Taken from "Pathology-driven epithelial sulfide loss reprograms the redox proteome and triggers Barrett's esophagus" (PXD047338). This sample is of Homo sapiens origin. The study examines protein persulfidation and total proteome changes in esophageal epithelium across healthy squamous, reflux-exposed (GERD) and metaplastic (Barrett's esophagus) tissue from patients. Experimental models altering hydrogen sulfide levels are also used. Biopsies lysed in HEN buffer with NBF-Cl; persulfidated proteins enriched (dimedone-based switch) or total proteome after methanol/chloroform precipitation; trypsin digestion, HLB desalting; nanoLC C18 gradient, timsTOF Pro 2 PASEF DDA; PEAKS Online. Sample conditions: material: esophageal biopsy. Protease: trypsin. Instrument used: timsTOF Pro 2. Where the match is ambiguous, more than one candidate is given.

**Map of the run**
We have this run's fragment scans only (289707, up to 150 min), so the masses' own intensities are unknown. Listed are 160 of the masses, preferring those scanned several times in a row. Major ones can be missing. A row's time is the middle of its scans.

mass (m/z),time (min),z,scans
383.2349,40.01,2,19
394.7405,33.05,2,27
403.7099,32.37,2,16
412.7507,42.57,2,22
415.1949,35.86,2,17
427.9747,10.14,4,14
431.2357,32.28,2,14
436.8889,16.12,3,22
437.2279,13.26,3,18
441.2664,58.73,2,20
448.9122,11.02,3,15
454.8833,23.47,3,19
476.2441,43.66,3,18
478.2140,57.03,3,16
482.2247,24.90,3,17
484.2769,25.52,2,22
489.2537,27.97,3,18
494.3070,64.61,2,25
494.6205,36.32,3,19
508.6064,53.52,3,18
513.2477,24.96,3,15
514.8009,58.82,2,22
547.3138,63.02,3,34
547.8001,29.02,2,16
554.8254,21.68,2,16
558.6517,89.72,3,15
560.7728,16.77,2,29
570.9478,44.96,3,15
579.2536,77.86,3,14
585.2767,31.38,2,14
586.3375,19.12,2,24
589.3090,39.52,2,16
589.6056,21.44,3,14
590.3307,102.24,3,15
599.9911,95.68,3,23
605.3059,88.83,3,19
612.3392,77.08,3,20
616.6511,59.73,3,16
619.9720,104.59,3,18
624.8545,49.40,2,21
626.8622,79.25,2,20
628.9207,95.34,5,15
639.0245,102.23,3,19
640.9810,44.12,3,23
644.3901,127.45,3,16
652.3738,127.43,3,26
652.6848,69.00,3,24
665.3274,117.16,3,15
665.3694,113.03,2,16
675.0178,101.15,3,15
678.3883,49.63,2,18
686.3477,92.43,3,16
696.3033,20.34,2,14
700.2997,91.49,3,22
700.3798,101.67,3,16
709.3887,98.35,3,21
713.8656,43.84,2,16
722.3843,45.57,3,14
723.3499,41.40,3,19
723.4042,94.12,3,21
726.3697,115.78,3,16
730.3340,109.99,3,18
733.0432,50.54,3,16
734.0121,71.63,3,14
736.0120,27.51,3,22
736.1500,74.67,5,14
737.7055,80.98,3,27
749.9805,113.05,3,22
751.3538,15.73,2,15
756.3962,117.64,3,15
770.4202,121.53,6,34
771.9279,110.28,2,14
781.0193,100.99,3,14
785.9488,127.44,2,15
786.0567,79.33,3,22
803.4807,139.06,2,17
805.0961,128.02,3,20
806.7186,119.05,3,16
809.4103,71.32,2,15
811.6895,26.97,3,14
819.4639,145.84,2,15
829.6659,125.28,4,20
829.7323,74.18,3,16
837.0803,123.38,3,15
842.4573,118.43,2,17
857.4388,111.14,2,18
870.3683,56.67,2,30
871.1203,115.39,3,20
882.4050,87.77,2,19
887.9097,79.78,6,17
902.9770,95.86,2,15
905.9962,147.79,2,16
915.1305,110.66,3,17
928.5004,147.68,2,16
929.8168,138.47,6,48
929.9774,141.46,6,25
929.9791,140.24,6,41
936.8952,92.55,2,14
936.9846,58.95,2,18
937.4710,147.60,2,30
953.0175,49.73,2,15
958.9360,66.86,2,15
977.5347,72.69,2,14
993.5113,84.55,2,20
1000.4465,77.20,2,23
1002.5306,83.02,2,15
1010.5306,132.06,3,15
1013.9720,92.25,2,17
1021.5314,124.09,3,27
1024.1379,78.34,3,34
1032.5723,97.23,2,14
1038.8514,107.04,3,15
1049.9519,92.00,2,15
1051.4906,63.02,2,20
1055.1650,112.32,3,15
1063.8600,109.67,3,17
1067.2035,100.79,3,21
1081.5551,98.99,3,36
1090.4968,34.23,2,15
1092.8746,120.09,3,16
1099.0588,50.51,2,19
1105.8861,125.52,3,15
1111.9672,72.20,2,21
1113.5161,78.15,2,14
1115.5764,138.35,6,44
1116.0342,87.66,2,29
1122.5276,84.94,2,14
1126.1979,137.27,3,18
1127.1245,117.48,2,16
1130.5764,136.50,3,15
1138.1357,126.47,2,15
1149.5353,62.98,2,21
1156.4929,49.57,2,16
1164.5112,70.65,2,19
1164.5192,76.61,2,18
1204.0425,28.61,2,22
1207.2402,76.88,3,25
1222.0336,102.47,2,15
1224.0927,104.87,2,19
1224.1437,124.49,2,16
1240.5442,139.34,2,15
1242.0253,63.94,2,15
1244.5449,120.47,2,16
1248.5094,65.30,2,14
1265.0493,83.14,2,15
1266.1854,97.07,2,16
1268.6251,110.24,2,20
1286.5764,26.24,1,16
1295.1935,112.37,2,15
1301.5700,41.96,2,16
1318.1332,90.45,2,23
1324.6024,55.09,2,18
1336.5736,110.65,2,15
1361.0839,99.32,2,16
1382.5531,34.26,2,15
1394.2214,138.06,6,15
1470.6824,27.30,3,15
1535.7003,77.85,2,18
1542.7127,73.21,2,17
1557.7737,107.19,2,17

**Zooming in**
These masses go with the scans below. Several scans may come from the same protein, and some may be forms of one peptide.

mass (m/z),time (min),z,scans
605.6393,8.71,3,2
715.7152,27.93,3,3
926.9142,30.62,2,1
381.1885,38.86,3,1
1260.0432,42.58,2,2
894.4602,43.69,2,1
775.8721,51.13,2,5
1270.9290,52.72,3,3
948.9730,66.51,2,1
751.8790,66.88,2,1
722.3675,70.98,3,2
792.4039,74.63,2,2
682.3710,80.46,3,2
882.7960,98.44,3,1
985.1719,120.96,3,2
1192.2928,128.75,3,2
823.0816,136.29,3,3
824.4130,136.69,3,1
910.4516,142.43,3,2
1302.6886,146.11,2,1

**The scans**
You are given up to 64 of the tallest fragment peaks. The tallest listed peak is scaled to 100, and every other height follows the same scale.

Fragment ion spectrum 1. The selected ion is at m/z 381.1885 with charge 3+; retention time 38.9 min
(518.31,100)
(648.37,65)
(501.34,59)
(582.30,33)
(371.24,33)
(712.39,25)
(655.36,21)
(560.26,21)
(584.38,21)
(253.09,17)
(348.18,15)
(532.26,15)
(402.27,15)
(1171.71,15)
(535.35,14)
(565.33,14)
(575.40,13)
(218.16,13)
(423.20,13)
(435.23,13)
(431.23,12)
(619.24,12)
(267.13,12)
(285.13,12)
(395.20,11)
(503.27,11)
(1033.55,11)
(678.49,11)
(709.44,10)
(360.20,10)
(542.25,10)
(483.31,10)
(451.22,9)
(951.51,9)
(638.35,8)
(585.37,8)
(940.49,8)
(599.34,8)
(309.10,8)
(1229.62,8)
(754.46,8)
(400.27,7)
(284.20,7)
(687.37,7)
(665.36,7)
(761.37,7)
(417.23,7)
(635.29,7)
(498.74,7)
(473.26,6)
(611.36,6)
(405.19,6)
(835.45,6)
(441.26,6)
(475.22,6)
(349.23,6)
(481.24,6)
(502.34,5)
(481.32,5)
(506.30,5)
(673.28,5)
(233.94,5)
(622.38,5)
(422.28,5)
Best hit: HDLGHFM(ox)LR (90%)
From: Flavin reductase (NADPH) (BLVRB, P30043)
Annotated peaks:
(518.31,100) (y4-CH4SO)
(648.37,65) (unassigned)
(501.34,59) (unassigned)
(582.30,33) (y4)
(371.24,33) (y3-CH4SO)
(712.39,25) (y6-CH4SO)
(655.36,21) (y5-CH4SO)
(560.26,21) (b5)
(584.38,21) (unassigned)
(253.09,17) (b2)
(348.18,15) (unassigned)
(532.26,15) (a5)
(402.27,15) (unassigned)
(1171.71,15) (unassigned)
(535.35,14) (unassigned)
(565.33,14) (unassigned)
(575.40,13) (unassigned)
(218.16,13) (unassigned)
(423.20,13) (b4)
(435.23,13) (y3)
(431.23,12) (unassigned)
(619.24,12) (unassigned)
(267.13,12) (unassigned)
(285.13,12) (unassigned)
(395.20,11) (unassigned)
(503.27,11) (unassigned)
(1033.55,11) (unassigned)
(678.49,11) (unassigned)
(709.44,10) (unassigned)
(360.20,10) (unassigned)
(542.25,10) (unassigned)
(483.31,10) (unassigned)
(451.22,9) (unassigned)
(951.51,9) (unassigned)
(638.35,8) (unassigned)
(585.37,8) (unassigned)
(940.49,8) (y8-CH4SO)
(599.34,8) (unassigned)
(309.10,8) (unassigned)
(1229.62,8) (unassigned)
(754.46,8) (unassigned)
(400.27,7) (unassigned)
(284.20,7) (unassigned)
(687.37,7) (unassigned)
(665.36,7) (unassigned)
(761.37,7) (unassigned)
(417.23,7) (y3-H2O)
(635.29,7) (unassigned)
(498.74,7) (unassigned)
(473.26,6) (unassigned)
(611.36,6) (unassigned)
(405.19,6) (b4-H2O)
(835.45,6) (unassigned)
(441.26,6) (unassigned)
(475.22,6) (b8-H2O++)
(349.23,6) (unassigned)
(481.24,6) (unassigned)
(502.34,5) (unassigned)
(481.32,5) (unassigned)
(506.30,5) (unassigned)
(673.28,5) (unassigned)
(233.94,5) (unassigned)
(622.38,5) (unassigned)
(422.28,5) (unassigned)
Another precursor seems to contribute: LM(ox)VALAK (2+, m/z 381.23): y4 402.27, b4 431.23, y5 501.34, y6 648.37

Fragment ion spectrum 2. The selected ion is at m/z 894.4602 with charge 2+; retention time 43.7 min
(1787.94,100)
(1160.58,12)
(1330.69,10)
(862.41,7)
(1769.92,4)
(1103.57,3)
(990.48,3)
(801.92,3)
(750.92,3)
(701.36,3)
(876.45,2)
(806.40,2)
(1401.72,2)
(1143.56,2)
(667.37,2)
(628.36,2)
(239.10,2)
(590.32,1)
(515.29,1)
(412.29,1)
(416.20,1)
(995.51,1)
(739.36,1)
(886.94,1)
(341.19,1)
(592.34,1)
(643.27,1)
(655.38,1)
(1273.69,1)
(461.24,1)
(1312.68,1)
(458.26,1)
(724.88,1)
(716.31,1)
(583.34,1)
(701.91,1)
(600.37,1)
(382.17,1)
Best hit: VSTVAGIGIQGTDKEGGAK (90%)
From: NHL repeat-containing protein 2 (NHLRC2, Q8NBF2)
Annotated peaks:
(1787.94,100) (precursor)
(1160.58,12) (y12)
(1330.69,10) (y14)
(862.41,7) (y9)
(1769.92,4) (unassigned)
(1103.57,3) (y11)
(990.48,3) (y10)
(801.92,3) (unassigned)
(750.92,3) (y16++)
(701.36,3) (y15++)
(876.45,2) (unassigned)
(806.40,2) (unassigned)
(1401.72,2) (y15)
(1143.56,2) (y12-NH3)
(667.37,2) (b8-H2O)
(628.36,2) (b7)
(239.10,2) (unassigned)
(590.32,1) (unassigned)
(515.29,1) (b6)
(412.29,1) (unassigned)
(416.20,1) (unassigned)
(995.51,1) (unassigned)
(739.36,1) (unassigned)
(886.94,1) (unassigned)
(341.19,1) (unassigned)
(592.34,1) (unassigned)
(643.27,1) (unassigned)
(655.38,1) (unassigned)
(1273.69,1) (y13)
(461.24,1) (y5)
(1312.68,1) (y14-H2O)
(458.26,1) (b5)
(724.88,1) (unassigned)
(716.31,1) (unassigned)
(583.34,1) (unassigned)
(701.91,1) (unassigned)
(600.37,1) (a7)
(382.17,1) (unassigned)

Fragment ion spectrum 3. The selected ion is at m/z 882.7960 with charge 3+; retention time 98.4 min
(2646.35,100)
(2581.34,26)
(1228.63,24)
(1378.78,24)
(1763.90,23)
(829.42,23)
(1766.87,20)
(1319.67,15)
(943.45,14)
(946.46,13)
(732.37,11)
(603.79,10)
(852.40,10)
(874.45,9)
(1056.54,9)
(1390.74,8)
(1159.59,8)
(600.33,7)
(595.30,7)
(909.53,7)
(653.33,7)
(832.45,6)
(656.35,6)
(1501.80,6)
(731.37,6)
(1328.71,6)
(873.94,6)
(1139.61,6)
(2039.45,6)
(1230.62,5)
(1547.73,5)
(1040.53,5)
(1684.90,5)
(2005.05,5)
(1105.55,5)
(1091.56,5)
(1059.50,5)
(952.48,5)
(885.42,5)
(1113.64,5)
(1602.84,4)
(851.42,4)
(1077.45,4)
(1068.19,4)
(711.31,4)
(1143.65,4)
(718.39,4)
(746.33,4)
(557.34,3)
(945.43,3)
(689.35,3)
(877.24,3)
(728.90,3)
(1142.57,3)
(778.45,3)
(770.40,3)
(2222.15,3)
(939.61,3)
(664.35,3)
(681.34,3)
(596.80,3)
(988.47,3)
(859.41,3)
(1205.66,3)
Best hit: INKLM(ox)NESLM(ox)LVTALNPHIGYDK (90%)
From: Fumarate hydratase, mitochondrial (FH, P07954)
Annotated peaks:
(2646.35,100) (precursor)
(2581.34,26) (unassigned)
(1228.63,24) (y11)
(1378.78,24) (unassigned)
(1763.90,23) (unassigned)
(829.42,23) (y7)
(1766.87,20) (unassigned)
(1319.67,15) (b11)
(943.45,14) (y8)
(946.46,13) (b8)
(732.37,11) (y6)
(603.79,10) (b10++)
(852.40,10) (unassigned)
(874.45,9) (unassigned)
(1056.54,9) (y9)
(1390.74,8) (unassigned)
(1159.59,8) (unassigned)
(600.33,7) (unassigned)
(595.30,7) (y5)
(909.53,7) (unassigned)
(653.33,7) (unassigned)
(832.45,6) (unassigned)
(656.35,6) (unassigned)
(1501.80,6) (unassigned)
(731.37,6) (unassigned)
(1328.71,6) (unassigned)
(873.94,6) (unassigned)
(1139.61,6) (unassigned)
(2039.45,6) (unassigned)
(1230.62,5) (unassigned)
(1547.73,5) (unassigned)
(1040.53,5) (unassigned)
(1684.90,5) (unassigned)
(2005.05,5) (unassigned)
(1105.55,5) (unassigned)
(1091.56,5) (unassigned)
(1059.50,5) (unassigned)
(952.48,5) (unassigned)
(885.42,5) (unassigned)
(1113.64,5) (unassigned)
(1602.84,4) (unassigned)
(851.42,4) (unassigned)
(1077.45,4) (unassigned)
(1068.19,4) (unassigned)
(711.31,4) (unassigned)
(1143.65,4) (unassigned)
(718.39,4) (unassigned)
(746.33,4) (unassigned)
(557.34,3) (unassigned)
(945.43,3) (unassigned)
(689.35,3) (unassigned)
(877.24,3) (unassigned)
(728.90,3) (unassigned)
(1142.57,3) (unassigned)
(778.45,3) (unassigned)
(770.40,3) (unassigned)
(2222.15,3) (b20)
(939.61,3) (unassigned)
(664.35,3) (y12++)
(681.34,3) (unassigned)
(596.80,3) (unassigned)
(988.47,3) (unassigned)
(859.41,3) (b7)
(1205.66,3) (unassigned)

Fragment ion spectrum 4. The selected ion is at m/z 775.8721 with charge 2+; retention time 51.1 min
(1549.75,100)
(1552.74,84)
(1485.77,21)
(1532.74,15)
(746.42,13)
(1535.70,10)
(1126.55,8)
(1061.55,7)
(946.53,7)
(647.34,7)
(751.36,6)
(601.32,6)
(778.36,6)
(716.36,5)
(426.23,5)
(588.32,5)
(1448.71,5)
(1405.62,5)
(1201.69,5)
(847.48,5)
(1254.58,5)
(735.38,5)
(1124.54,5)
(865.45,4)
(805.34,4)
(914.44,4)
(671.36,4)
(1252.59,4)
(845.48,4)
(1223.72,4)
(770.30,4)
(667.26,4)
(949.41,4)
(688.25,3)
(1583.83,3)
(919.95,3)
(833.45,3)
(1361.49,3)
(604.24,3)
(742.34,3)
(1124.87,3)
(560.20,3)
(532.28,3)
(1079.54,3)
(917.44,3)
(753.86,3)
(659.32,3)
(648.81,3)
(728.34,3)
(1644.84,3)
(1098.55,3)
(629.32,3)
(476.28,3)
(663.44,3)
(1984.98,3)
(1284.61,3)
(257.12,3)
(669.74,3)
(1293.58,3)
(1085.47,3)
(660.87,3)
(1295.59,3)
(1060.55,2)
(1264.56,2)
Best hit: M(ox)DSPSATVVSAVQSR (90%)
From: Keratin, type II cytoskeletal 80 (KRT80, Q6KB66) (or a close relative), a common contaminant
Annotated peaks:
(1549.75,100) (unassigned)
(1552.74,84) (unassigned)
(1485.77,21) (unassigned)
(1532.74,15) (unassigned)
(746.42,13) (y7)
(1535.70,10) (unassigned)
(1126.55,8) (unassigned)
(1061.55,7) (unassigned)
(946.53,7) (y9)
(647.34,7) (y6)
(751.36,6) (unassigned)
(601.32,6) (y12++)
(778.36,6) (unassigned)
(716.36,5) (unassigned)
(426.23,5) (unassigned)
(588.32,5) (unassigned)
(1448.71,5) (unassigned)
(1405.62,5) (unassigned)
(1201.69,5) (unassigned)
(847.48,5) (unassigned)
(1254.58,5) (unassigned)
(735.38,5) (unassigned)
(1124.54,5) (unassigned)
(865.45,4) (unassigned)
(805.34,4) (b8)
(914.44,4) (unassigned)
(671.36,4) (unassigned)
(1252.59,4) (unassigned)
(845.48,4) (y8)
(1223.72,4) (unassigned)
(770.30,4) (unassigned)
(667.26,4) (unassigned)
(949.41,4) (unassigned)
(688.25,3) (b7-H2O)
(1583.83,3) (unassigned)
(919.95,3) (unassigned)
(833.45,3) (unassigned)
(1361.49,3) (unassigned)
(604.24,3) (unassigned)
(742.34,3) (unassigned)
(1124.87,3) (unassigned)
(560.20,3) (unassigned)
(532.28,3) (unassigned)
(1079.54,3) (unassigned)
(917.44,3) (unassigned)
(753.86,3) (unassigned)
(659.32,3) (unassigned)
(648.81,3) (unassigned)
(728.34,3) (unassigned)
(1644.84,3) (unassigned)
(1098.55,3) (unassigned)
(629.32,3) (y6-H2O)
(476.28,3) (unassigned)
(663.44,3) (unassigned)
(1984.98,3) (unassigned)
(1284.61,3) (unassigned)
(257.12,3) (unassigned)
(669.74,3) (unassigned)
(1293.58,3) (unassigned)
(1085.47,3) (unassigned)
(660.87,3) (unassigned)
(1295.59,3) (unassigned)
(1060.55,2) (unassigned)
(1264.56,2) (unassigned)

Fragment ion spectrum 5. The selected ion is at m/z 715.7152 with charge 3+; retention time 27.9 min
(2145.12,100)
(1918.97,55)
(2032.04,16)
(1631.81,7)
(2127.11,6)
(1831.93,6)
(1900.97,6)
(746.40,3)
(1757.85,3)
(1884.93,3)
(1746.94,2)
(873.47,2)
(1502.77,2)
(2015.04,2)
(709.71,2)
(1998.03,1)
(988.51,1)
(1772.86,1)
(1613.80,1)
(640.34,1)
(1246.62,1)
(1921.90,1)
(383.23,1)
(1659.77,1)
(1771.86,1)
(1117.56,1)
Best hit: GGAGRPERPGRPGRGPERER isolated at M+1 (25%) / IENALKTIESAN(deam)QQTDKLK (5%) / IEN(deam)ALKTIESANQQTDKLK (5%)
Annotated peaks, taking the likeliest candidate:
(2145.12,100) (unassigned)
(1918.97,55) (unassigned)
(2032.04,16) (unassigned)
(1631.81,7) (unassigned)
(2127.11,6) (unassigned)
(1831.93,6) (unassigned)
(1900.97,6) (unassigned)
(746.40,3) (unassigned)
(1757.85,3) (unassigned)
(1884.93,3) (unassigned)
(1746.94,2) (unassigned)
(873.47,2) (y15++)
(1502.77,2) (unassigned)
(2015.04,2) (unassigned)
(709.71,2) (precursor-NH3+++)
(1998.03,1) (unassigned)
(988.51,1) (unassigned)
(1772.86,1) (unassigned)
(1613.80,1) (unassigned)
(640.34,1) (unassigned)
(1246.62,1) (unassigned)
(1921.90,1) (unassigned)
(383.23,1) (unassigned)
(1659.77,1) (unassigned)
(1771.86,1) (unassigned)
(1117.56,1) (unassigned)

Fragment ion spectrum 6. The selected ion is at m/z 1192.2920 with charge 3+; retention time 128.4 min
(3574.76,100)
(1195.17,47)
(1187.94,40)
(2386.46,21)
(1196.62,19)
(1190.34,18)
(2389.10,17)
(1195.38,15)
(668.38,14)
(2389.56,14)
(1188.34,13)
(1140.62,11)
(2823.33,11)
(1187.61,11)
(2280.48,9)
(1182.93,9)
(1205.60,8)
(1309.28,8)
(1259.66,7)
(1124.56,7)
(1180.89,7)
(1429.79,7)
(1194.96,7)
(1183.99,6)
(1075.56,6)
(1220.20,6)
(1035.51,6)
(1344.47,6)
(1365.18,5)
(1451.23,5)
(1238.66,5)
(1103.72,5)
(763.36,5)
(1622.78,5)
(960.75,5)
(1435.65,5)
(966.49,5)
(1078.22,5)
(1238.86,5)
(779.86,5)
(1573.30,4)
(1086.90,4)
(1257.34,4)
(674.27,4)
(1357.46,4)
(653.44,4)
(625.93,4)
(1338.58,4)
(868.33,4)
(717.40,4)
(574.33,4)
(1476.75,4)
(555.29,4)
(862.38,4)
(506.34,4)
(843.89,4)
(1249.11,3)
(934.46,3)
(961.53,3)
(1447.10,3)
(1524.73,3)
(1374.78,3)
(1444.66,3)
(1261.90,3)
Best hit: unassigned

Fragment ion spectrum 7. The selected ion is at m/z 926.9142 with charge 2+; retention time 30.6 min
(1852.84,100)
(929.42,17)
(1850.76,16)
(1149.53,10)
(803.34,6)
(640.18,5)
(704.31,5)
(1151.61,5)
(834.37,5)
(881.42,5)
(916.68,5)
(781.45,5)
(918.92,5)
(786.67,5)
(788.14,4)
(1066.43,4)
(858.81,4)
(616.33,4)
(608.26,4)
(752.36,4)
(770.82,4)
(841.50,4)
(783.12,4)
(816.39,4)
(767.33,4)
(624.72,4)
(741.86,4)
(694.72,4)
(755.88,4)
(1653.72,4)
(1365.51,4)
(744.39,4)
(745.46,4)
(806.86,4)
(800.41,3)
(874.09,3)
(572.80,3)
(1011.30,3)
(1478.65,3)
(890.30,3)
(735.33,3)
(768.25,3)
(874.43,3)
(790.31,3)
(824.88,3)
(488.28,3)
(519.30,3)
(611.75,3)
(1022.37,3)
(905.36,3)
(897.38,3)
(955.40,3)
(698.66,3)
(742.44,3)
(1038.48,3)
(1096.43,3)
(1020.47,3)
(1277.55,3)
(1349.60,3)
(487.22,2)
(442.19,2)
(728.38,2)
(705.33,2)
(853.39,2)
Best hit: ATASSSAQEM(ox)EQQLAER (90%)
From: COP9 signalosome complex subunit 7b (COPS7B, Q9H9Q2)
Annotated peaks:
(1852.84,100) (unassigned)
(929.42,17) (unassigned)
(1850.76,16) (unassigned)
(1149.53,10) (y9)
(803.34,6) (unassigned)
(640.18,5) (unassigned)
(704.31,5) (unassigned)
(1151.61,5) (unassigned)
(834.37,5) (unassigned)
(881.42,5) (unassigned)
(916.68,5) (unassigned)
(781.45,5) (unassigned)
(918.92,5) (unassigned)
(786.67,5) (unassigned)
(788.14,4) (unassigned)
(1066.43,4) (unassigned)
(858.81,4) (unassigned)
(616.33,4) (y5)
(608.26,4) (unassigned)
(752.36,4) (unassigned)
(770.82,4) (unassigned)
(841.50,4) (unassigned)
(783.12,4) (unassigned)
(816.39,4) (unassigned)
(767.33,4) (unassigned)
(624.72,4) (unassigned)
(741.86,4) (unassigned)
(694.72,4) (unassigned)
(755.88,4) (unassigned)
(1653.72,4) (unassigned)
(1365.51,4) (unassigned)
(744.39,4) (y6)
(745.46,4) (unassigned)
(806.86,4) (unassigned)
(800.41,3) (unassigned)
(874.09,3) (unassigned)
(572.80,3) (unassigned)
(1011.30,3) (unassigned)
(1478.65,3) (b14)
(890.30,3) (unassigned)
(735.33,3) (unassigned)
(768.25,3) (unassigned)
(874.43,3) (unassigned)
(790.31,3) (unassigned)
(824.88,3) (unassigned)
(488.28,3) (y4)
(519.30,3) (unassigned)
(611.75,3) (unassigned)
(1022.37,3) (unassigned)
(905.36,3) (unassigned)
(897.38,3) (unassigned)
(955.40,3) (unassigned)
(698.66,3) (unassigned)
(742.44,3) (unassigned)
(1038.48,3) (unassigned)
(1096.43,3) (unassigned)
(1020.47,3) (y8)
(1277.55,3) (unassigned)
(1349.60,3) (unassigned)
(487.22,2) (b6-H2O)
(442.19,2) (unassigned)
(728.38,2) (unassigned)
(705.33,2) (unassigned)
(853.39,2) (unassigned)

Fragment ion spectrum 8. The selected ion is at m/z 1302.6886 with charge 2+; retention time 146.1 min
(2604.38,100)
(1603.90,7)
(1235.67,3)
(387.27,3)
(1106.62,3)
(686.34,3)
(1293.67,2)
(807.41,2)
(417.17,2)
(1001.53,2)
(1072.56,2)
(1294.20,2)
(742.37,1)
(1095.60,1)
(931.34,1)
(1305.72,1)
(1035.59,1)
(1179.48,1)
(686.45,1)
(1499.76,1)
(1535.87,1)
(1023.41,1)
Best hit: GATGQTGLTTLAQAVQAGYEVTVLVR (90%)
From: Flavin reductase (NADPH) (BLVRB, P30043)
Annotated peaks:
(2604.38,100) (unassigned)
(1603.90,7) (y15)
(1235.67,3) (unassigned)
(387.27,3) (y3)
(1106.62,3) (y10)
(686.34,3) (b8)
(1293.67,2) (unassigned)
(807.41,2) (unassigned)
(417.17,2) (unassigned)
(1001.53,2) (b11)
(1072.56,2) (b12)
(1294.20,2) (precursor-NH3++)
(742.37,1) (unassigned)
(1095.60,1) (y21++)
(931.34,1) (unassigned)
(1305.72,1) (unassigned)
(1035.59,1) (y9)
(1179.48,1) (unassigned)
(686.45,1) (y6)
(1499.76,1) (unassigned)
(1535.87,1) (unassigned)
(1023.41,1) (unassigned)

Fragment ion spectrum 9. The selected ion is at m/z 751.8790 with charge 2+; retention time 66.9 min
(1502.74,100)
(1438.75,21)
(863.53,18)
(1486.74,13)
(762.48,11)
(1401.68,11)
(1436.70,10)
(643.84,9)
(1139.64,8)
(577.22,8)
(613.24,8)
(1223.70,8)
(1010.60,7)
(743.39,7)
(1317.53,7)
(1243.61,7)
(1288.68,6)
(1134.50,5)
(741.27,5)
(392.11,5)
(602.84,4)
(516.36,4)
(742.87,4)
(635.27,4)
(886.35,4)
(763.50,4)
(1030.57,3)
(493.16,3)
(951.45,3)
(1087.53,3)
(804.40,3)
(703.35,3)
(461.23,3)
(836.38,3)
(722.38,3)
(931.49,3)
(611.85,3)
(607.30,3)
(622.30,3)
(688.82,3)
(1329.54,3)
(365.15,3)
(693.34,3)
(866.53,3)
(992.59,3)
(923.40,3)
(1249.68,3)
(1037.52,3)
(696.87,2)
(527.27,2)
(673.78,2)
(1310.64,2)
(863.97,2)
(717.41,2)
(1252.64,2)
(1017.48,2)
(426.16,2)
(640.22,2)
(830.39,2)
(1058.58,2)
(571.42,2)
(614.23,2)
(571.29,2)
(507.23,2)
Best hit: TDM(ox)EFTFVQLKK (90%)
From: Keratin, type II cytoskeletal 80 (KRT80, Q6KB66) (or a close relative), a common contaminant
Annotated peaks:
(1502.74,100) (precursor)
(1438.75,21) (unassigned)
(863.53,18) (y7)
(1486.74,13) (unassigned)
(762.48,11) (y6)
(1401.68,11) (y11)
(1436.70,10) (unassigned)
(643.84,9) (y10++)
(1139.64,8) (y9)
(577.22,8) (unassigned)
(613.24,8) (unassigned)
(1223.70,8) (unassigned)
(1010.60,7) (y8)
(743.39,7) (unassigned)
(1317.53,7) (unassigned)
(1243.61,7) (unassigned)
(1288.68,6) (unassigned)
(1134.50,5) (unassigned)
(741.27,5) (b6)
(392.11,5) (unassigned)
(602.84,4) (unassigned)
(516.36,4) (unassigned)
(742.87,4) (precursor-H2O++)
(635.27,4) (unassigned)
(886.35,4) (unassigned)
(763.50,4) (unassigned)
(1030.57,3) (unassigned)
(493.16,3) (b4)
(951.45,3) (unassigned)
(1087.53,3) (unassigned)
(804.40,3) (unassigned)
(703.35,3) (unassigned)
(461.23,3) (unassigned)
(836.38,3) (unassigned)
(722.38,3) (unassigned)
(931.49,3) (unassigned)
(611.85,3) (unassigned)
(607.30,3) (unassigned)
(622.30,3) (unassigned)
(688.82,3) (unassigned)
(1329.54,3) (unassigned)
(365.15,3) (unassigned)
(693.34,3) (unassigned)
(866.53,3) (unassigned)
(992.59,3) (y8-H2O)
(923.40,3) (unassigned)
(1249.68,3) (unassigned)
(1037.52,3) (unassigned)
(696.87,2) (unassigned)
(527.27,2) (unassigned)
(673.78,2) (unassigned)
(1310.64,2) (unassigned)
(863.97,2) (unassigned)
(717.41,2) (unassigned)
(1252.64,2) (unassigned)
(1017.48,2) (unassigned)
(426.16,2) (unassigned)
(640.22,2) (b5)
(830.39,2) (unassigned)
(1058.58,2) (unassigned)
(571.42,2) (unassigned)
(614.23,2) (unassigned)
(571.29,2) (unassigned)
(507.23,2) (unassigned)

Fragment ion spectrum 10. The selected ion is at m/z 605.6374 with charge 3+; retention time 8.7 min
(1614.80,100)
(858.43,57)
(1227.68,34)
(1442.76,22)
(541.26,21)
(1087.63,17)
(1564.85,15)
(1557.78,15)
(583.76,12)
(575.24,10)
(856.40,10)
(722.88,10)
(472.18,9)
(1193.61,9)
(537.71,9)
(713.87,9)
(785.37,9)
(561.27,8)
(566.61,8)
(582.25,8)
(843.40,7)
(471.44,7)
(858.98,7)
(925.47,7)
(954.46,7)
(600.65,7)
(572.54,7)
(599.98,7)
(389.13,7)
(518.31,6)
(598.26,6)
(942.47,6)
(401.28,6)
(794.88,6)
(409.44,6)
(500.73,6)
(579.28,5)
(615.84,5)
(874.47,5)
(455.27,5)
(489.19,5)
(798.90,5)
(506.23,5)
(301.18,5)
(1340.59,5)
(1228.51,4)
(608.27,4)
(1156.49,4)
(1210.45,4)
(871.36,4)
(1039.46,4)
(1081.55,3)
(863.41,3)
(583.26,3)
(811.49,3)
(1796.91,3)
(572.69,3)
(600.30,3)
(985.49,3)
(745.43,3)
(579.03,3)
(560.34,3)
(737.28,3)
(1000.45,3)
Best hit: VTGDSQPKEQGQGDLKK (90%)
From: Signal recognition particle subunit SRP72 (SRP72, O76094)
Annotated peaks:
(1614.80,100) (y15)
(858.43,57) (y16++)
(1227.68,34) (y11)
(1442.76,22) (y13)
(541.26,21) (unassigned)
(1087.63,17) (unassigned)
(1564.85,15) (unassigned)
(1557.78,15) (y14)
(583.76,12) (unassigned)
(575.24,10) (unassigned)
(856.40,10) (unassigned)
(722.88,10) (unassigned)
(472.18,9) (unassigned)
(1193.61,9) (unassigned)
(537.71,9) (unassigned)
(713.87,9) (unassigned)
(785.37,9) (unassigned)
(561.27,8) (unassigned)
(566.61,8) (unassigned)
(582.25,8) (unassigned)
(843.40,7) (unassigned)
(471.44,7) (unassigned)
(858.98,7) (unassigned)
(925.47,7) (unassigned)
(954.46,7) (unassigned)
(600.65,7) (unassigned)
(572.54,7) (unassigned)
(599.98,7) (precursor-NH3+++)
(389.13,7) (unassigned)
(518.31,6) (unassigned)
(598.26,6) (unassigned)
(942.47,6) (unassigned)
(401.28,6) (unassigned)
(794.88,6) (unassigned)
(409.44,6) (unassigned)
(500.73,6) (unassigned)
(579.28,5) (unassigned)
(615.84,5) (unassigned)
(874.47,5) (unassigned)
(455.27,5) (unassigned)
(489.19,5) (unassigned)
(798.90,5) (y15-H2O++)
(506.23,5) (unassigned)
(301.18,5) (unassigned)
(1340.59,5) (unassigned)
(1228.51,4) (unassigned)
(608.27,4) (unassigned)
(1156.49,4) (unassigned)
(1210.45,4) (unassigned)
(871.36,4) (unassigned)
(1039.46,4) (unassigned)
(1081.55,3) (unassigned)
(863.41,3) (unassigned)
(583.26,3) (unassigned)
(811.49,3) (unassigned)
(1796.91,3) (unassigned)
(572.69,3) (unassigned)
(600.30,3) (unassigned)
(985.49,3) (y9-NH3)
(745.43,3) (y7)
(579.03,3) (unassigned)
(560.34,3) (y5)
(737.28,3) (unassigned)
(1000.45,3) (unassigned)

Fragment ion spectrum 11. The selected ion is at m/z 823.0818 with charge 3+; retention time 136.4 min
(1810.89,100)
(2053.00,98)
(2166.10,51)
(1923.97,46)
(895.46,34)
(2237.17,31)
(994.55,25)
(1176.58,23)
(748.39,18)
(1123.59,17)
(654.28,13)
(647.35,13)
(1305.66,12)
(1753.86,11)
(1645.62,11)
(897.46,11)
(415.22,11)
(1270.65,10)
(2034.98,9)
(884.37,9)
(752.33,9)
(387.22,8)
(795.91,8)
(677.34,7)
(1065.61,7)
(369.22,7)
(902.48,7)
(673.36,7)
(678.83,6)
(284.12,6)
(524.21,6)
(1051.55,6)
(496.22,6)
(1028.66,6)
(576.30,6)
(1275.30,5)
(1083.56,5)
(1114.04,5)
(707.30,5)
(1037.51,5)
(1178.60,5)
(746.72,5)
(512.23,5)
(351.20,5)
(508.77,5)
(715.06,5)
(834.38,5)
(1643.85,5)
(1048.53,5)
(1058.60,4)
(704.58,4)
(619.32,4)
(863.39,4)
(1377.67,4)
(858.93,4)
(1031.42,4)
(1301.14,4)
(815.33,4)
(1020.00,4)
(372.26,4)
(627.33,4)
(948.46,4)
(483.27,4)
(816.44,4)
Best hit: ETAIELGYLTAEQFDEWVKPK (99%)
From: Fumarate hydratase, mitochondrial (FH, P07954)
Annotated peaks:
(1810.89,100) (y15)
(2053.00,98) (y17)
(2166.10,51) (y18)
(1923.97,46) (y16)
(895.46,34) (unassigned)
(2237.17,31) (y19)
(994.55,25) (unassigned)
(1176.58,23) (unassigned)
(748.39,18) (unassigned)
(1123.59,17) (unassigned)
(654.28,13) (unassigned)
(647.35,13) (unassigned)
(1305.66,12) (y10)
(1753.86,11) (y14)
(1645.62,11) (unassigned)
(897.46,11) (unassigned)
(415.22,11) (b4)
(1270.65,10) (unassigned)
(2034.98,9) (y17-H2O)
(884.37,9) (unassigned)
(752.33,9) (unassigned)
(387.22,8) (unassigned)
(795.91,8) (y13++)
(677.34,7) (unassigned)
(1065.61,7) (unassigned)
(369.22,7) (unassigned)
(902.48,7) (unassigned)
(673.36,7) (unassigned)
(678.83,6) (unassigned)
(284.12,6) (b3-H2O)
(524.21,6) (unassigned)
(1051.55,6) (unassigned)
(496.22,6) (unassigned)
(1028.66,6) (unassigned)
(576.30,6) (unassigned)
(1275.30,5) (unassigned)
(1083.56,5) (y18++)
(1114.04,5) (unassigned)
(707.30,5) (unassigned)
(1037.51,5) (unassigned)
(1178.60,5) (unassigned)
(746.72,5) (unassigned)
(512.23,5) (unassigned)
(351.20,5) (unassigned)
(508.77,5) (unassigned)
(715.06,5) (unassigned)
(834.38,5) (unassigned)
(1643.85,5) (unassigned)
(1048.53,5) (y8)
(1058.60,4) (unassigned)
(704.58,4) (unassigned)
(619.32,4) (unassigned)
(863.39,4) (unassigned)
(1377.67,4) (unassigned)
(858.93,4) (unassigned)
(1031.42,4) (unassigned)
(1301.14,4) (unassigned)
(815.33,4) (unassigned)
(1020.00,4) (unassigned)
(372.26,4) (y3)
(627.33,4) (unassigned)
(948.46,4) (unassigned)
(483.27,4) (unassigned)
(816.44,4) (unassigned)
Another precursor seems to contribute: DNFFEVFTPVFER (2+, m/z 823.89): b4 524.21, y5 647.35, y6 748.39, y7 895.46

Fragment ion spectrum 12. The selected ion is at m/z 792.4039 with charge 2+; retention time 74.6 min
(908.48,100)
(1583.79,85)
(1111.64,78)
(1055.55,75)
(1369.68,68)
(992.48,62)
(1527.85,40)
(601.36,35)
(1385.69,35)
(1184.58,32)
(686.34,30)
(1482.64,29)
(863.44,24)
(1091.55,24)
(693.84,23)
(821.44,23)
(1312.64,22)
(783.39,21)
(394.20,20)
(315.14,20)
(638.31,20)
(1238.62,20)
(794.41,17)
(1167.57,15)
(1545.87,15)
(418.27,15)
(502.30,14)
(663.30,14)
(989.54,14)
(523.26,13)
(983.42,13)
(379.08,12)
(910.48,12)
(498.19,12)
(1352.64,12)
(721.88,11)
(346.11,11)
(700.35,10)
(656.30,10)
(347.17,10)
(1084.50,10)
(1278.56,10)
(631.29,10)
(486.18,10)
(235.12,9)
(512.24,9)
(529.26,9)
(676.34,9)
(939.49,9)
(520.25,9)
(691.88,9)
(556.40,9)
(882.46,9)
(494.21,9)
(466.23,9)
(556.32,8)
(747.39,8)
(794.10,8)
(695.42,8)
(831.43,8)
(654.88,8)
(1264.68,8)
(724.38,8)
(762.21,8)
Best hit: TLGQEFSGYVQQVK (99%)
From: Fumarate hydratase, mitochondrial (FH, P07954)
Annotated peaks:
(908.48,100) (y8)
(1583.79,85) (precursor)
(1111.64,78) (unassigned)
(1055.55,75) (y9)
(1369.68,68) (y12)
(992.48,62) (unassigned)
(1527.85,40) (unassigned)
(601.36,35) (y5)
(1385.69,35) (unassigned)
(1184.58,32) (y10)
(686.34,30) (unassigned)
(1482.64,29) (unassigned)
(863.44,24) (unassigned)
(1091.55,24) (unassigned)
(693.84,23) (unassigned)
(821.44,23) (y7)
(1312.64,22) (y11)
(783.39,21) (precursor-H2O++)
(394.20,20) (unassigned)
(315.14,20) (unassigned)
(638.31,20) (unassigned)
(1238.62,20) (unassigned)
(794.41,17) (unassigned)
(1167.57,15) (y10-NH3)
(1545.87,15) (unassigned)
(418.27,15) (unassigned)
(502.30,14) (y4)
(663.30,14) (unassigned)
(989.54,14) (unassigned)
(523.26,13) (unassigned)
(983.42,13) (b9)
(379.08,12) (unassigned)
(910.48,12) (unassigned)
(498.19,12) (unassigned)
(1352.64,12) (y12-NH3)
(721.88,11) (unassigned)
(346.11,11) (unassigned)
(700.35,10) (unassigned)
(656.30,10) (unassigned)
(347.17,10) (unassigned)
(1084.50,10) (unassigned)
(1278.56,10) (unassigned)
(631.29,10) (unassigned)
(486.18,10) (unassigned)
(235.12,9) (unassigned)
(512.24,9) (b5-NH3)
(529.26,9) (b5)
(676.34,9) (b6)
(939.49,9) (unassigned)
(520.25,9) (unassigned)
(691.88,9) (unassigned)
(556.40,9) (unassigned)
(882.46,9) (unassigned)
(494.21,9) (unassigned)
(466.23,9) (unassigned)
(556.32,8) (unassigned)
(747.39,8) (y6-NH3)
(794.10,8) (unassigned)
(695.42,8) (unassigned)
(831.43,8) (unassigned)
(654.88,8) (unassigned)
(1264.68,8) (unassigned)
(724.38,8) (unassigned)
(762.21,8) (unassigned)

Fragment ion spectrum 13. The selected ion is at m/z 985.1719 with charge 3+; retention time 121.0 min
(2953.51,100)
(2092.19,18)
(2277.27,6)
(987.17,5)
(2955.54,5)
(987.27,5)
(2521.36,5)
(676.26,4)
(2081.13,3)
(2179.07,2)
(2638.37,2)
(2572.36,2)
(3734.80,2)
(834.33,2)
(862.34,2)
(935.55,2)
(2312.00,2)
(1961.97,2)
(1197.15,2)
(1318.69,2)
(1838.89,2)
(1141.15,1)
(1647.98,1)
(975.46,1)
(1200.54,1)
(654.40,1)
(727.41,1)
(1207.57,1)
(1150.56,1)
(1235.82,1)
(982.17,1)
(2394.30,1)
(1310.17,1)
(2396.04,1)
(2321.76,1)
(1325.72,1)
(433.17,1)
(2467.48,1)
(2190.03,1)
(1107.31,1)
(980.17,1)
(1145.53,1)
Best hit: M(ox)AVDQDWPSVYPVAAPFKPSAVPLPVR (60%)
From: Small ribosomal subunit protein mS35 (MRPS35, P82673), if the peptide is right
Annotated peaks:
(2953.51,100) (precursor)
(2092.19,18) (y20)
(2277.27,6) (unassigned)
(987.17,5) (unassigned)
(2955.54,5) (unassigned)
(987.27,5) (unassigned)
(2521.36,5) (y23)
(676.26,4) (b6)
(2081.13,3) (unassigned)
(2179.07,2) (unassigned)
(2638.37,2) (unassigned)
(2572.36,2) (unassigned)
(3734.80,2) (unassigned)
(834.33,2) (unassigned)
(862.34,2) (b7)
(935.55,2) (unassigned)
(2312.00,2) (unassigned)
(1961.97,2) (unassigned)
(1197.15,2) (y22++)
(1318.69,2) (y24++)
(1838.89,2) (unassigned)
(1141.15,1) (unassigned)
(1647.98,1) (unassigned)
(975.46,1) (unassigned)
(1200.54,1) (unassigned)
(654.40,1) (y12++)
(727.41,1) (unassigned)
(1207.57,1) (unassigned)
(1150.56,1) (unassigned)
(1235.82,1) (unassigned)
(982.17,1) (unassigned)
(2394.30,1) (unassigned)
(1310.17,1) (y24-NH3++)
(2396.04,1) (unassigned)
(2321.76,1) (unassigned)
(1325.72,1) (unassigned)
(433.17,1) (b4)
(2467.48,1) (unassigned)
(2190.03,1) (unassigned)
(1107.31,1) (unassigned)
(980.17,1) (unassigned)
(1145.53,1) (unassigned)

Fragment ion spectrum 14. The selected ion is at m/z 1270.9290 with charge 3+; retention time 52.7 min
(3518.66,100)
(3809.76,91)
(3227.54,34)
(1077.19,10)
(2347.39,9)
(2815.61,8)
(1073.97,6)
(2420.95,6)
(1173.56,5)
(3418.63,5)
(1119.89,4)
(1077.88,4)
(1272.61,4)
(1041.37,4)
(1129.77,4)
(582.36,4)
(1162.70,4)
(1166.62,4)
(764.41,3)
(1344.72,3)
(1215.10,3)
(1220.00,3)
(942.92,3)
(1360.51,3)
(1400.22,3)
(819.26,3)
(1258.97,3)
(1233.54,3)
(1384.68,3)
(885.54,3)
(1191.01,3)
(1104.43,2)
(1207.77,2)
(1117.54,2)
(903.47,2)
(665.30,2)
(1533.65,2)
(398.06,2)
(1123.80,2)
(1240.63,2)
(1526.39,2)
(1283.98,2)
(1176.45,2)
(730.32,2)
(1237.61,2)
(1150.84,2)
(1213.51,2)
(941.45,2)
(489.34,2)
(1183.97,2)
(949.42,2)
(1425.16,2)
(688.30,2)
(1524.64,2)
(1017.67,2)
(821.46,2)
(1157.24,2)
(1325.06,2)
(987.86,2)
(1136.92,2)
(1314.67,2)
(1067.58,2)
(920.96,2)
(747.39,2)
Best hit: no confident match

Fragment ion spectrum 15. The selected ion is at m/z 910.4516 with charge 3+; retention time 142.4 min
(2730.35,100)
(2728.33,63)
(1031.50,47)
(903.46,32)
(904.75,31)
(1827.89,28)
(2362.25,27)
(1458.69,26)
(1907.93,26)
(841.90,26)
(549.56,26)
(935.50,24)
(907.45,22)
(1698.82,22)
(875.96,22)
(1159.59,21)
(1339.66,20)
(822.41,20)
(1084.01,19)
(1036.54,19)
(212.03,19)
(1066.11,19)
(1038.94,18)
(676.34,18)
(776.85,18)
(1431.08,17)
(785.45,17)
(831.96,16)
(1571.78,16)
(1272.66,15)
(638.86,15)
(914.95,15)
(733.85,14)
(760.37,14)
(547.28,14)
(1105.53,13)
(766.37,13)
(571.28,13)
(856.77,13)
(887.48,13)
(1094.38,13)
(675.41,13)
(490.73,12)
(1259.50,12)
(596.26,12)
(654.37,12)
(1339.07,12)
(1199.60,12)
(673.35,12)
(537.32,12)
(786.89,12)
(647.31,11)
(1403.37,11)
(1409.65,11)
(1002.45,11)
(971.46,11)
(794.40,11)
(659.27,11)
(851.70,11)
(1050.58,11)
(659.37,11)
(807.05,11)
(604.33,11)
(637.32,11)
Best hit: GKDNFLFITYEELQQDLQGSVER (90%)
From: Sulfotransferase 2B1 (SULT2B1, O00204)
Annotated peaks:
(2730.35,100) (unassigned)
(2728.33,63) (unassigned)
(1031.50,47) (y9)
(903.46,32) (y8)
(904.75,31) (unassigned)
(1827.89,28) (unassigned)
(2362.25,27) (unassigned)
(1458.69,26) (unassigned)
(1907.93,26) (y16)
(841.90,26) (unassigned)
(549.56,26) (unassigned)
(935.50,24) (b8)
(907.45,22) (unassigned)
(1698.82,22) (b14)
(875.96,22) (unassigned)
(1159.59,21) (y10)
(1339.66,20) (unassigned)
(822.41,20) (b7)
(1084.01,19) (unassigned)
(1036.54,19) (b9)
(212.03,19) (unassigned)
(1066.11,19) (unassigned)
(1038.94,18) (unassigned)
(676.34,18) (unassigned)
(776.85,18) (unassigned)
(1431.08,17) (unassigned)
(785.45,17) (unassigned)
(831.96,16) (unassigned)
(1571.78,16) (unassigned)
(1272.66,15) (y11)
(638.86,15) (unassigned)
(914.95,15) (unassigned)
(733.85,14) (unassigned)
(760.37,14) (unassigned)
(547.28,14) (y5)
(1105.53,13) (unassigned)
(766.37,13) (unassigned)
(571.28,13) (y10-H2O++)
(856.77,13) (unassigned)
(887.48,13) (unassigned)
(1094.38,13) (unassigned)
(675.41,13) (unassigned)
(490.73,12) (unassigned)
(1259.50,12) (unassigned)
(596.26,12) (unassigned)
(654.37,12) (unassigned)
(1339.07,12) (unassigned)
(1199.60,12) (b10)
(673.35,12) (unassigned)
(537.32,12) (unassigned)
(786.89,12) (unassigned)
(647.31,11) (unassigned)
(1403.37,11) (unassigned)
(1409.65,11) (unassigned)
(1002.45,11) (unassigned)
(971.46,11) (b16++)
(794.40,11) (unassigned)
(659.27,11) (unassigned)
(851.70,11) (unassigned)
(1050.58,11) (unassigned)
(659.37,11) (unassigned)
(807.05,11) (unassigned)
(604.33,11) (unassigned)
(637.32,11) (unassigned)

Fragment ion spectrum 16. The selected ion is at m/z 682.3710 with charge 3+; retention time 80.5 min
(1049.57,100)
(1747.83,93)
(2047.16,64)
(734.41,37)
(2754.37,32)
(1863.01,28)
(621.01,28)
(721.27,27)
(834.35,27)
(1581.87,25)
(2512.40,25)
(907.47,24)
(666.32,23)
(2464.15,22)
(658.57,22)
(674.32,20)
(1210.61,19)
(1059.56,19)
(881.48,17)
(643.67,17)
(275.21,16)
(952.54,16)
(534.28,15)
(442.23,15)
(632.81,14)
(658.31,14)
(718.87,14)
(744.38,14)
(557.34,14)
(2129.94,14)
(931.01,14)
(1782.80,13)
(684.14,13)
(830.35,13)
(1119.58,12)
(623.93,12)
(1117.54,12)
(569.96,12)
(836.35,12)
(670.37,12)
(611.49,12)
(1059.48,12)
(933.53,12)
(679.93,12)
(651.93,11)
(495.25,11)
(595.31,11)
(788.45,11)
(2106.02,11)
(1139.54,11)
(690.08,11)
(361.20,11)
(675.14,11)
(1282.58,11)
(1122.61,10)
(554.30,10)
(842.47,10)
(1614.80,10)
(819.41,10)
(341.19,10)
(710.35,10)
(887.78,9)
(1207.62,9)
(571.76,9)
Best hit: PSPAISVSVSAPAFYAPQKK (85%)
From: Zyxin (ZYX, Q15942)
Annotated peaks:
(1049.57,100) (y9)
(1747.83,93) (unassigned)
(2047.16,64) (unassigned)
(734.41,37) (y6)
(2754.37,32) (unassigned)
(1863.01,28) (unassigned)
(621.01,28) (y18+++)
(721.27,27) (unassigned)
(834.35,27) (unassigned)
(1581.87,25) (unassigned)
(2512.40,25) (unassigned)
(907.47,24) (b10-H2O)
(666.32,23) (unassigned)
(2464.15,22) (unassigned)
(658.57,22) (unassigned)
(674.32,20) (unassigned)
(1210.61,19) (unassigned)
(1059.56,19) (unassigned)
(881.48,17) (y7)
(643.67,17) (unassigned)
(275.21,16) (y2)
(952.54,16) (unassigned)
(534.28,15) (unassigned)
(442.23,15) (unassigned)
(632.81,14) (unassigned)
(658.31,14) (unassigned)
(718.87,14) (unassigned)
(744.38,14) (unassigned)
(557.34,14) (unassigned)
(2129.94,14) (unassigned)
(931.01,14) (y18++)
(1782.80,13) (unassigned)
(684.14,13) (unassigned)
(830.35,13) (unassigned)
(1119.58,12) (unassigned)
(623.93,12) (unassigned)
(1117.54,12) (unassigned)
(569.96,12) (unassigned)
(836.35,12) (unassigned)
(670.37,12) (unassigned)
(611.49,12) (unassigned)
(1059.48,12) (unassigned)
(933.53,12) (unassigned)
(679.93,12) (unassigned)
(651.93,11) (unassigned)
(495.25,11) (unassigned)
(595.31,11) (y11-H2O++)
(788.45,11) (unassigned)
(2106.02,11) (unassigned)
(1139.54,11) (unassigned)
(690.08,11) (unassigned)
(361.20,11) (unassigned)
(675.14,11) (unassigned)
(1282.58,11) (unassigned)
(1122.61,10) (unassigned)
(554.30,10) (unassigned)
(842.47,10) (unassigned)
(1614.80,10) (unassigned)
(819.41,10) (unassigned)
(341.19,10) (unassigned)
(710.35,10) (unassigned)
(887.78,9) (unassigned)
(1207.62,9) (y11)
(571.76,9) (unassigned)

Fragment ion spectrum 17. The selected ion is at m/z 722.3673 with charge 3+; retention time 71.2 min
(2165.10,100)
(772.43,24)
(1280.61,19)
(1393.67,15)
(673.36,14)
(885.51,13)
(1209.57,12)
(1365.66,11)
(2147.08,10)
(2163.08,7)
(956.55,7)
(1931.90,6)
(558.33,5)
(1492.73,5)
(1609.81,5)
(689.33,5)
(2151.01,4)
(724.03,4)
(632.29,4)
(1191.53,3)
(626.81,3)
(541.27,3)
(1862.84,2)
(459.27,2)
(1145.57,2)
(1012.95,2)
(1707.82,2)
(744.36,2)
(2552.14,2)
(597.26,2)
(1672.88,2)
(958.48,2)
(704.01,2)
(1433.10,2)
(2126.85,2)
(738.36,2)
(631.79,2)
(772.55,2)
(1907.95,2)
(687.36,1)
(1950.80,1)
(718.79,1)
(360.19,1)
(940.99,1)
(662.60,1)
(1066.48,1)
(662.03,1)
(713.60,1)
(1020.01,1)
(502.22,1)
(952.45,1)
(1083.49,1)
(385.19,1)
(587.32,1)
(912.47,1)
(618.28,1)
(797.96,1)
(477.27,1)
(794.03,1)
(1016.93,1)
Best hit: KAM(ox)KGFGTDEQAIVDVVANR (90%)
From: Annexin A7 (ANXA7, P20073)
Annotated peaks:
(2165.10,100) (precursor)
(772.43,24) (y7)
(1280.61,19) (b12)
(1393.67,15) (b13)
(673.36,14) (y6)
(885.51,13) (y8)
(1209.57,12) (b11)
(1365.66,11) (unassigned)
(2147.08,10) (unassigned)
(2163.08,7) (unassigned)
(956.55,7) (y9)
(1931.90,6) (unassigned)
(558.33,5) (y5)
(1492.73,5) (b14)
(1609.81,5) (unassigned)
(689.33,5) (unassigned)
(2151.01,4) (unassigned)
(724.03,4) (unassigned)
(632.29,4) (b12-NH3++)
(1191.53,3) (b11-H2O)
(626.81,3) (unassigned)
(541.27,3) (unassigned)
(1862.84,2) (unassigned)
(459.27,2) (y4)
(1145.57,2) (unassigned)
(1012.95,2) (unassigned)
(1707.82,2) (unassigned)
(744.36,2) (unassigned)
(2552.14,2) (unassigned)
(597.26,2) (unassigned)
(1672.88,2) (unassigned)
(958.48,2) (unassigned)
(704.01,2) (unassigned)
(1433.10,2) (unassigned)
(2126.85,2) (unassigned)
(738.36,2) (b14-NH3++)
(631.79,2) (b12-H2O++)
(772.55,2) (unassigned)
(1907.95,2) (unassigned)
(687.36,1) (unassigned)
(1950.80,1) (unassigned)
(718.79,1) (unassigned)
(360.19,1) (y3)
(940.99,1) (unassigned)
(662.60,1) (unassigned)
(1066.48,1) (unassigned)
(662.03,1) (unassigned)
(713.60,1) (unassigned)
(1020.01,1) (unassigned)
(502.22,1) (unassigned)
(952.45,1) (b9)
(1083.49,1) (unassigned)
(385.19,1) (unassigned)
(587.32,1) (unassigned)
(912.47,1) (unassigned)
(618.28,1) (unassigned)
(797.96,1) (unassigned)
(477.27,1) (unassigned)
(794.03,1) (unassigned)
(1016.93,1) (unassigned)

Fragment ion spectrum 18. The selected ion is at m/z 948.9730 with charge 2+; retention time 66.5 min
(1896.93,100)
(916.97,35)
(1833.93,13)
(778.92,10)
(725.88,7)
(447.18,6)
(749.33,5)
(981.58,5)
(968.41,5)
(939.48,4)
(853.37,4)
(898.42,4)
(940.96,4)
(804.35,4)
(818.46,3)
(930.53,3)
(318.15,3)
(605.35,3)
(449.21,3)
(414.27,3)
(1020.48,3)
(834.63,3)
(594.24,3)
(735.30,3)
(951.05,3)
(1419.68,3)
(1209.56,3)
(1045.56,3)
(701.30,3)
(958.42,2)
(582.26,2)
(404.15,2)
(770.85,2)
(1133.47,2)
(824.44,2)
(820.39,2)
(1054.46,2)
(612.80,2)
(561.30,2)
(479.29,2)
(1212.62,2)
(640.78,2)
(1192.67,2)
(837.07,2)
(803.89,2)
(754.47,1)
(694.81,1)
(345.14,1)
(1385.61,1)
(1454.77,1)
Best hit: AM(ox)VEYEIDLQKM(ox)PLGK (90%)
From: Poly [ADP-ribose] polymerase 1 (PARP1, P09874)
Annotated peaks:
(1896.93,100) (precursor)
(916.97,35) (precursor-CH4SO++)
(1833.93,13) (unassigned)
(778.92,10) (unassigned)
(725.88,7) (y12++)
(447.18,6) (unassigned)
(749.33,5) (unassigned)
(981.58,5) (unassigned)
(968.41,5) (unassigned)
(939.48,4) (unassigned)
(853.37,4) (unassigned)
(898.42,4) (unassigned)
(940.96,4) (unassigned)
(804.35,4) (unassigned)
(818.46,3) (unassigned)
(930.53,3) (y8)
(318.15,3) (b3)
(605.35,3) (unassigned)
(449.21,3) (unassigned)
(414.27,3) (y4)
(1020.48,3) (unassigned)
(834.63,3) (unassigned)
(594.24,3) (unassigned)
(735.30,3) (unassigned)
(951.05,3) (unassigned)
(1419.68,3) (b12-CH4SO)
(1209.56,3) (unassigned)
(1045.56,3) (y9)
(701.30,3) (unassigned)
(958.42,2) (unassigned)
(582.26,2) (unassigned)
(404.15,2) (unassigned)
(770.85,2) (unassigned)
(1133.47,2) (unassigned)
(824.44,2) (unassigned)
(820.39,2) (unassigned)
(1054.46,2) (unassigned)
(612.80,2) (unassigned)
(561.30,2) (y5)
(479.29,2) (unassigned)
(1212.62,2) (unassigned)
(640.78,2) (unassigned)
(1192.67,2) (unassigned)
(837.07,2) (unassigned)
(803.89,2) (unassigned)
(754.47,1) (unassigned)
(694.81,1) (unassigned)
(345.14,1) (unassigned)
(1385.61,1) (unassigned)
(1454.77,1) (unassigned)

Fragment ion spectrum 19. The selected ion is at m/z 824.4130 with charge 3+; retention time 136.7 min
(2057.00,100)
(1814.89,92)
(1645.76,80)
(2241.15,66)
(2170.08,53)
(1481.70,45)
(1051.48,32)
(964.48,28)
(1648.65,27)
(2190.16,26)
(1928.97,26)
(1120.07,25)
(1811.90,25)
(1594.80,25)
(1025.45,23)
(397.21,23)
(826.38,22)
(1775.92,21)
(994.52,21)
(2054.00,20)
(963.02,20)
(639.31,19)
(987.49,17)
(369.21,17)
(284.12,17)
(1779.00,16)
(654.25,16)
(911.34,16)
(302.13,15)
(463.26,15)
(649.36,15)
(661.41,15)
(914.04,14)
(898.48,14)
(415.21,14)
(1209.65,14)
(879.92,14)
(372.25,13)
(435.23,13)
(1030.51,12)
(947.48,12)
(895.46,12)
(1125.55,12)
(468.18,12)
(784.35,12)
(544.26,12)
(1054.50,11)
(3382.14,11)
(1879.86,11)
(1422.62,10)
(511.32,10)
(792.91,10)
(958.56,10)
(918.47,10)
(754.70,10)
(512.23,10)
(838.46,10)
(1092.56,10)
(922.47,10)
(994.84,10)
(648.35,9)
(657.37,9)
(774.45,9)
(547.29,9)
Best hit: ETAIELGYLTAEQFDEW(kyn)VKPK (40%)
From: Fumarate hydratase, mitochondrial (FH, P07954), if the peptide is right
Annotated peaks:
(2057.00,100) (y17)
(1814.89,92) (y15)
(1645.76,80) (unassigned)
(2241.15,66) (y19)
(2170.08,53) (y18)
(1481.70,45) (y12)
(1051.48,32) (unassigned)
(964.48,28) (y16++)
(1648.65,27) (unassigned)
(2190.16,26) (unassigned)
(1928.97,26) (unassigned)
(1120.07,25) (unassigned)
(1811.90,25) (unassigned)
(1594.80,25) (y13)
(1025.45,23) (unassigned)
(397.21,23) (b4-H2O)
(826.38,22) (unassigned)
(1775.92,21) (unassigned)
(994.52,21) (unassigned)
(2054.00,20) (unassigned)
(963.02,20) (unassigned)
(639.31,19) (unassigned)
(987.49,17) (unassigned)
(369.21,17) (unassigned)
(284.12,17) (b3-H2O)
(1779.00,16) (unassigned)
(654.25,16) (unassigned)
(911.34,16) (unassigned)
(302.13,15) (b3)
(463.26,15) (unassigned)
(649.36,15) (unassigned)
(661.41,15) (y5)
(914.04,14) (unassigned)
(898.48,14) (unassigned)
(415.21,14) (b4)
(1209.65,14) (unassigned)
(879.92,14) (unassigned)
(372.25,13) (y3)
(435.23,13) (unassigned)
(1030.51,12) (unassigned)
(947.48,12) (unassigned)
(895.46,12) (unassigned)
(1125.55,12) (unassigned)
(468.18,12) (unassigned)
(784.35,12) (unassigned)
(544.26,12) (b5)
(1054.50,11) (unassigned)
(3382.14,11) (unassigned)
(1879.86,11) (unassigned)
(1422.62,10) (unassigned)
(511.32,10) (unassigned)
(792.91,10) (unassigned)
(958.56,10) (unassigned)
(918.47,10) (unassigned)
(754.70,10) (unassigned)
(512.23,10) (unassigned)
(838.46,10) (unassigned)
(1092.56,10) (unassigned)
(922.47,10) (unassigned)
(994.84,10) (unassigned)
(648.35,9) (unassigned)
(657.37,9) (unassigned)
(774.45,9) (unassigned)
(547.29,9) (unassigned)

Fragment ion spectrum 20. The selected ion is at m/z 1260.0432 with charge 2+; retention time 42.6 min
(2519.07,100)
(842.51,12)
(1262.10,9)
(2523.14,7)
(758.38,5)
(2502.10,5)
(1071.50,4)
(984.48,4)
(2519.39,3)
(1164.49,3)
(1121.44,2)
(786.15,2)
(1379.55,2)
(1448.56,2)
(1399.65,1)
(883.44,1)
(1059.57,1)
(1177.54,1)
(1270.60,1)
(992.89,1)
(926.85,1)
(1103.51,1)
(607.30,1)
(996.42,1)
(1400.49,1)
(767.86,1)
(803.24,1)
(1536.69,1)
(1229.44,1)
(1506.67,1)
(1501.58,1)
Best hit: YQNLENDEDGAQASPEPDGGVGTR (60%)
From: Transmembrane protein 134 (TMEM134, Q9H6X4), if the peptide is right
Annotated peaks:
(2519.07,100) (unassigned)
(842.51,12) (unassigned)
(1262.10,9) (unassigned)
(2523.14,7) (unassigned)
(758.38,5) (y8)
(2502.10,5) (unassigned)
(1071.50,4) (y11)
(984.48,4) (y10)
(2519.39,3) (unassigned)
(1164.49,3) (unassigned)
(1121.44,2) (b9)
(786.15,2) (unassigned)
(1379.55,2) (unassigned)
(1448.56,2) (unassigned)
(1399.65,1) (unassigned)
(883.44,1) (unassigned)
(1059.57,1) (unassigned)
(1177.54,1) (unassigned)
(1270.60,1) (y13)
(992.89,1) (unassigned)
(926.85,1) (unassigned)
(1103.51,1) (unassigned)
(607.30,1) (unassigned)
(996.42,1) (unassigned)
(1400.49,1) (unassigned)
(767.86,1) (unassigned)
(803.24,1) (unassigned)
(1536.69,1) (unassigned)
(1229.44,1) (unassigned)
(1506.67,1) (unassigned)
(1501.58,1) (unassigned)

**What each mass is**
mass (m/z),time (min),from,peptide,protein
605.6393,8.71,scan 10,VTGDSQPKEQGQGDLKK,SRP72
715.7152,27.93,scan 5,GGAGRPERPGRPGRGPERER isolated at M+1 (only a guess),-
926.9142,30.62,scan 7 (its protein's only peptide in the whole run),ATASSSAQEM(ox)EQQLAER,COPS7B (rests on one peptide)
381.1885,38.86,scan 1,HDLGHFM(ox)LR,BLVRB
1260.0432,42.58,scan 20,YQNLENDEDGAQASPEPDGGVGTR (uncertain),"TMEM134, if the peptide is right"
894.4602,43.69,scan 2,VSTVAGIGIQGTDKEGGAK,NHLRC2
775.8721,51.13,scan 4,M(ox)DSPSATVVSAVQSR,"KRT80 (or a close relative), a contaminant"
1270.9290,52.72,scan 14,unlabelled,-
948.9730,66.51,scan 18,AM(ox)VEYEIDLQKM(ox)PLGK,PARP1
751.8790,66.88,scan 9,TDM(ox)EFTFVQLKK,"KRT80 (or a close relative), a contaminant"
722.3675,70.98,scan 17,KAM(ox)KGFGTDEQAIVDVVANR,ANXA7
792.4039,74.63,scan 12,TLGQEFSGYVQQVK,FH
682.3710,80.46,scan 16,PSPAISVSVSAPAFYAPQKK,ZYX
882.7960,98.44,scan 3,INKLM(ox)NESLM(ox)LVTALNPHIGYDK,FH
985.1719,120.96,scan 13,M(ox)AVDQDWPSVYPVAAPFKPSAVPLPVR (uncertain),"MRPS35, if the peptide is right"
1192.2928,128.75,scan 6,unlabelled,-
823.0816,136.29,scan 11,ETAIELGYLTAEQFDEWVKPK,FH
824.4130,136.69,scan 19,ETAIELGYLTAEQFDEW(kyn)VKPK (only a guess),"FH, if the peptide is right"
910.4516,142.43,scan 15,GKDNFLFITYEELQQDLQGSVER,SULT2B1
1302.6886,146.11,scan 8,GATGQTGLTTLAQAVQAGYEVTVLVR,BLVRB

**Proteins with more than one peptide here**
- Scans 1 and 8: 2 peptides of Flavin reductase (NADPH) (BLVRB, P30043). These scans cover residues 10-35 and 179-187 of its 206 residues.
- Scans 3, 11 and 12: 3 peptides of Fumarate hydratase, mitochondrial (FH, P07954). These scans cover residues 243-256, 445-467 and 484-504 of its 510 residues. Scan 19 may belong here too.
- Scans 4 and 9: 2 peptides of Keratin, type II cytoskeletal 80 (KRT80, Q6KB66), a common contaminant. These scans cover residues 179-190 and 394-408 of its 452 residues.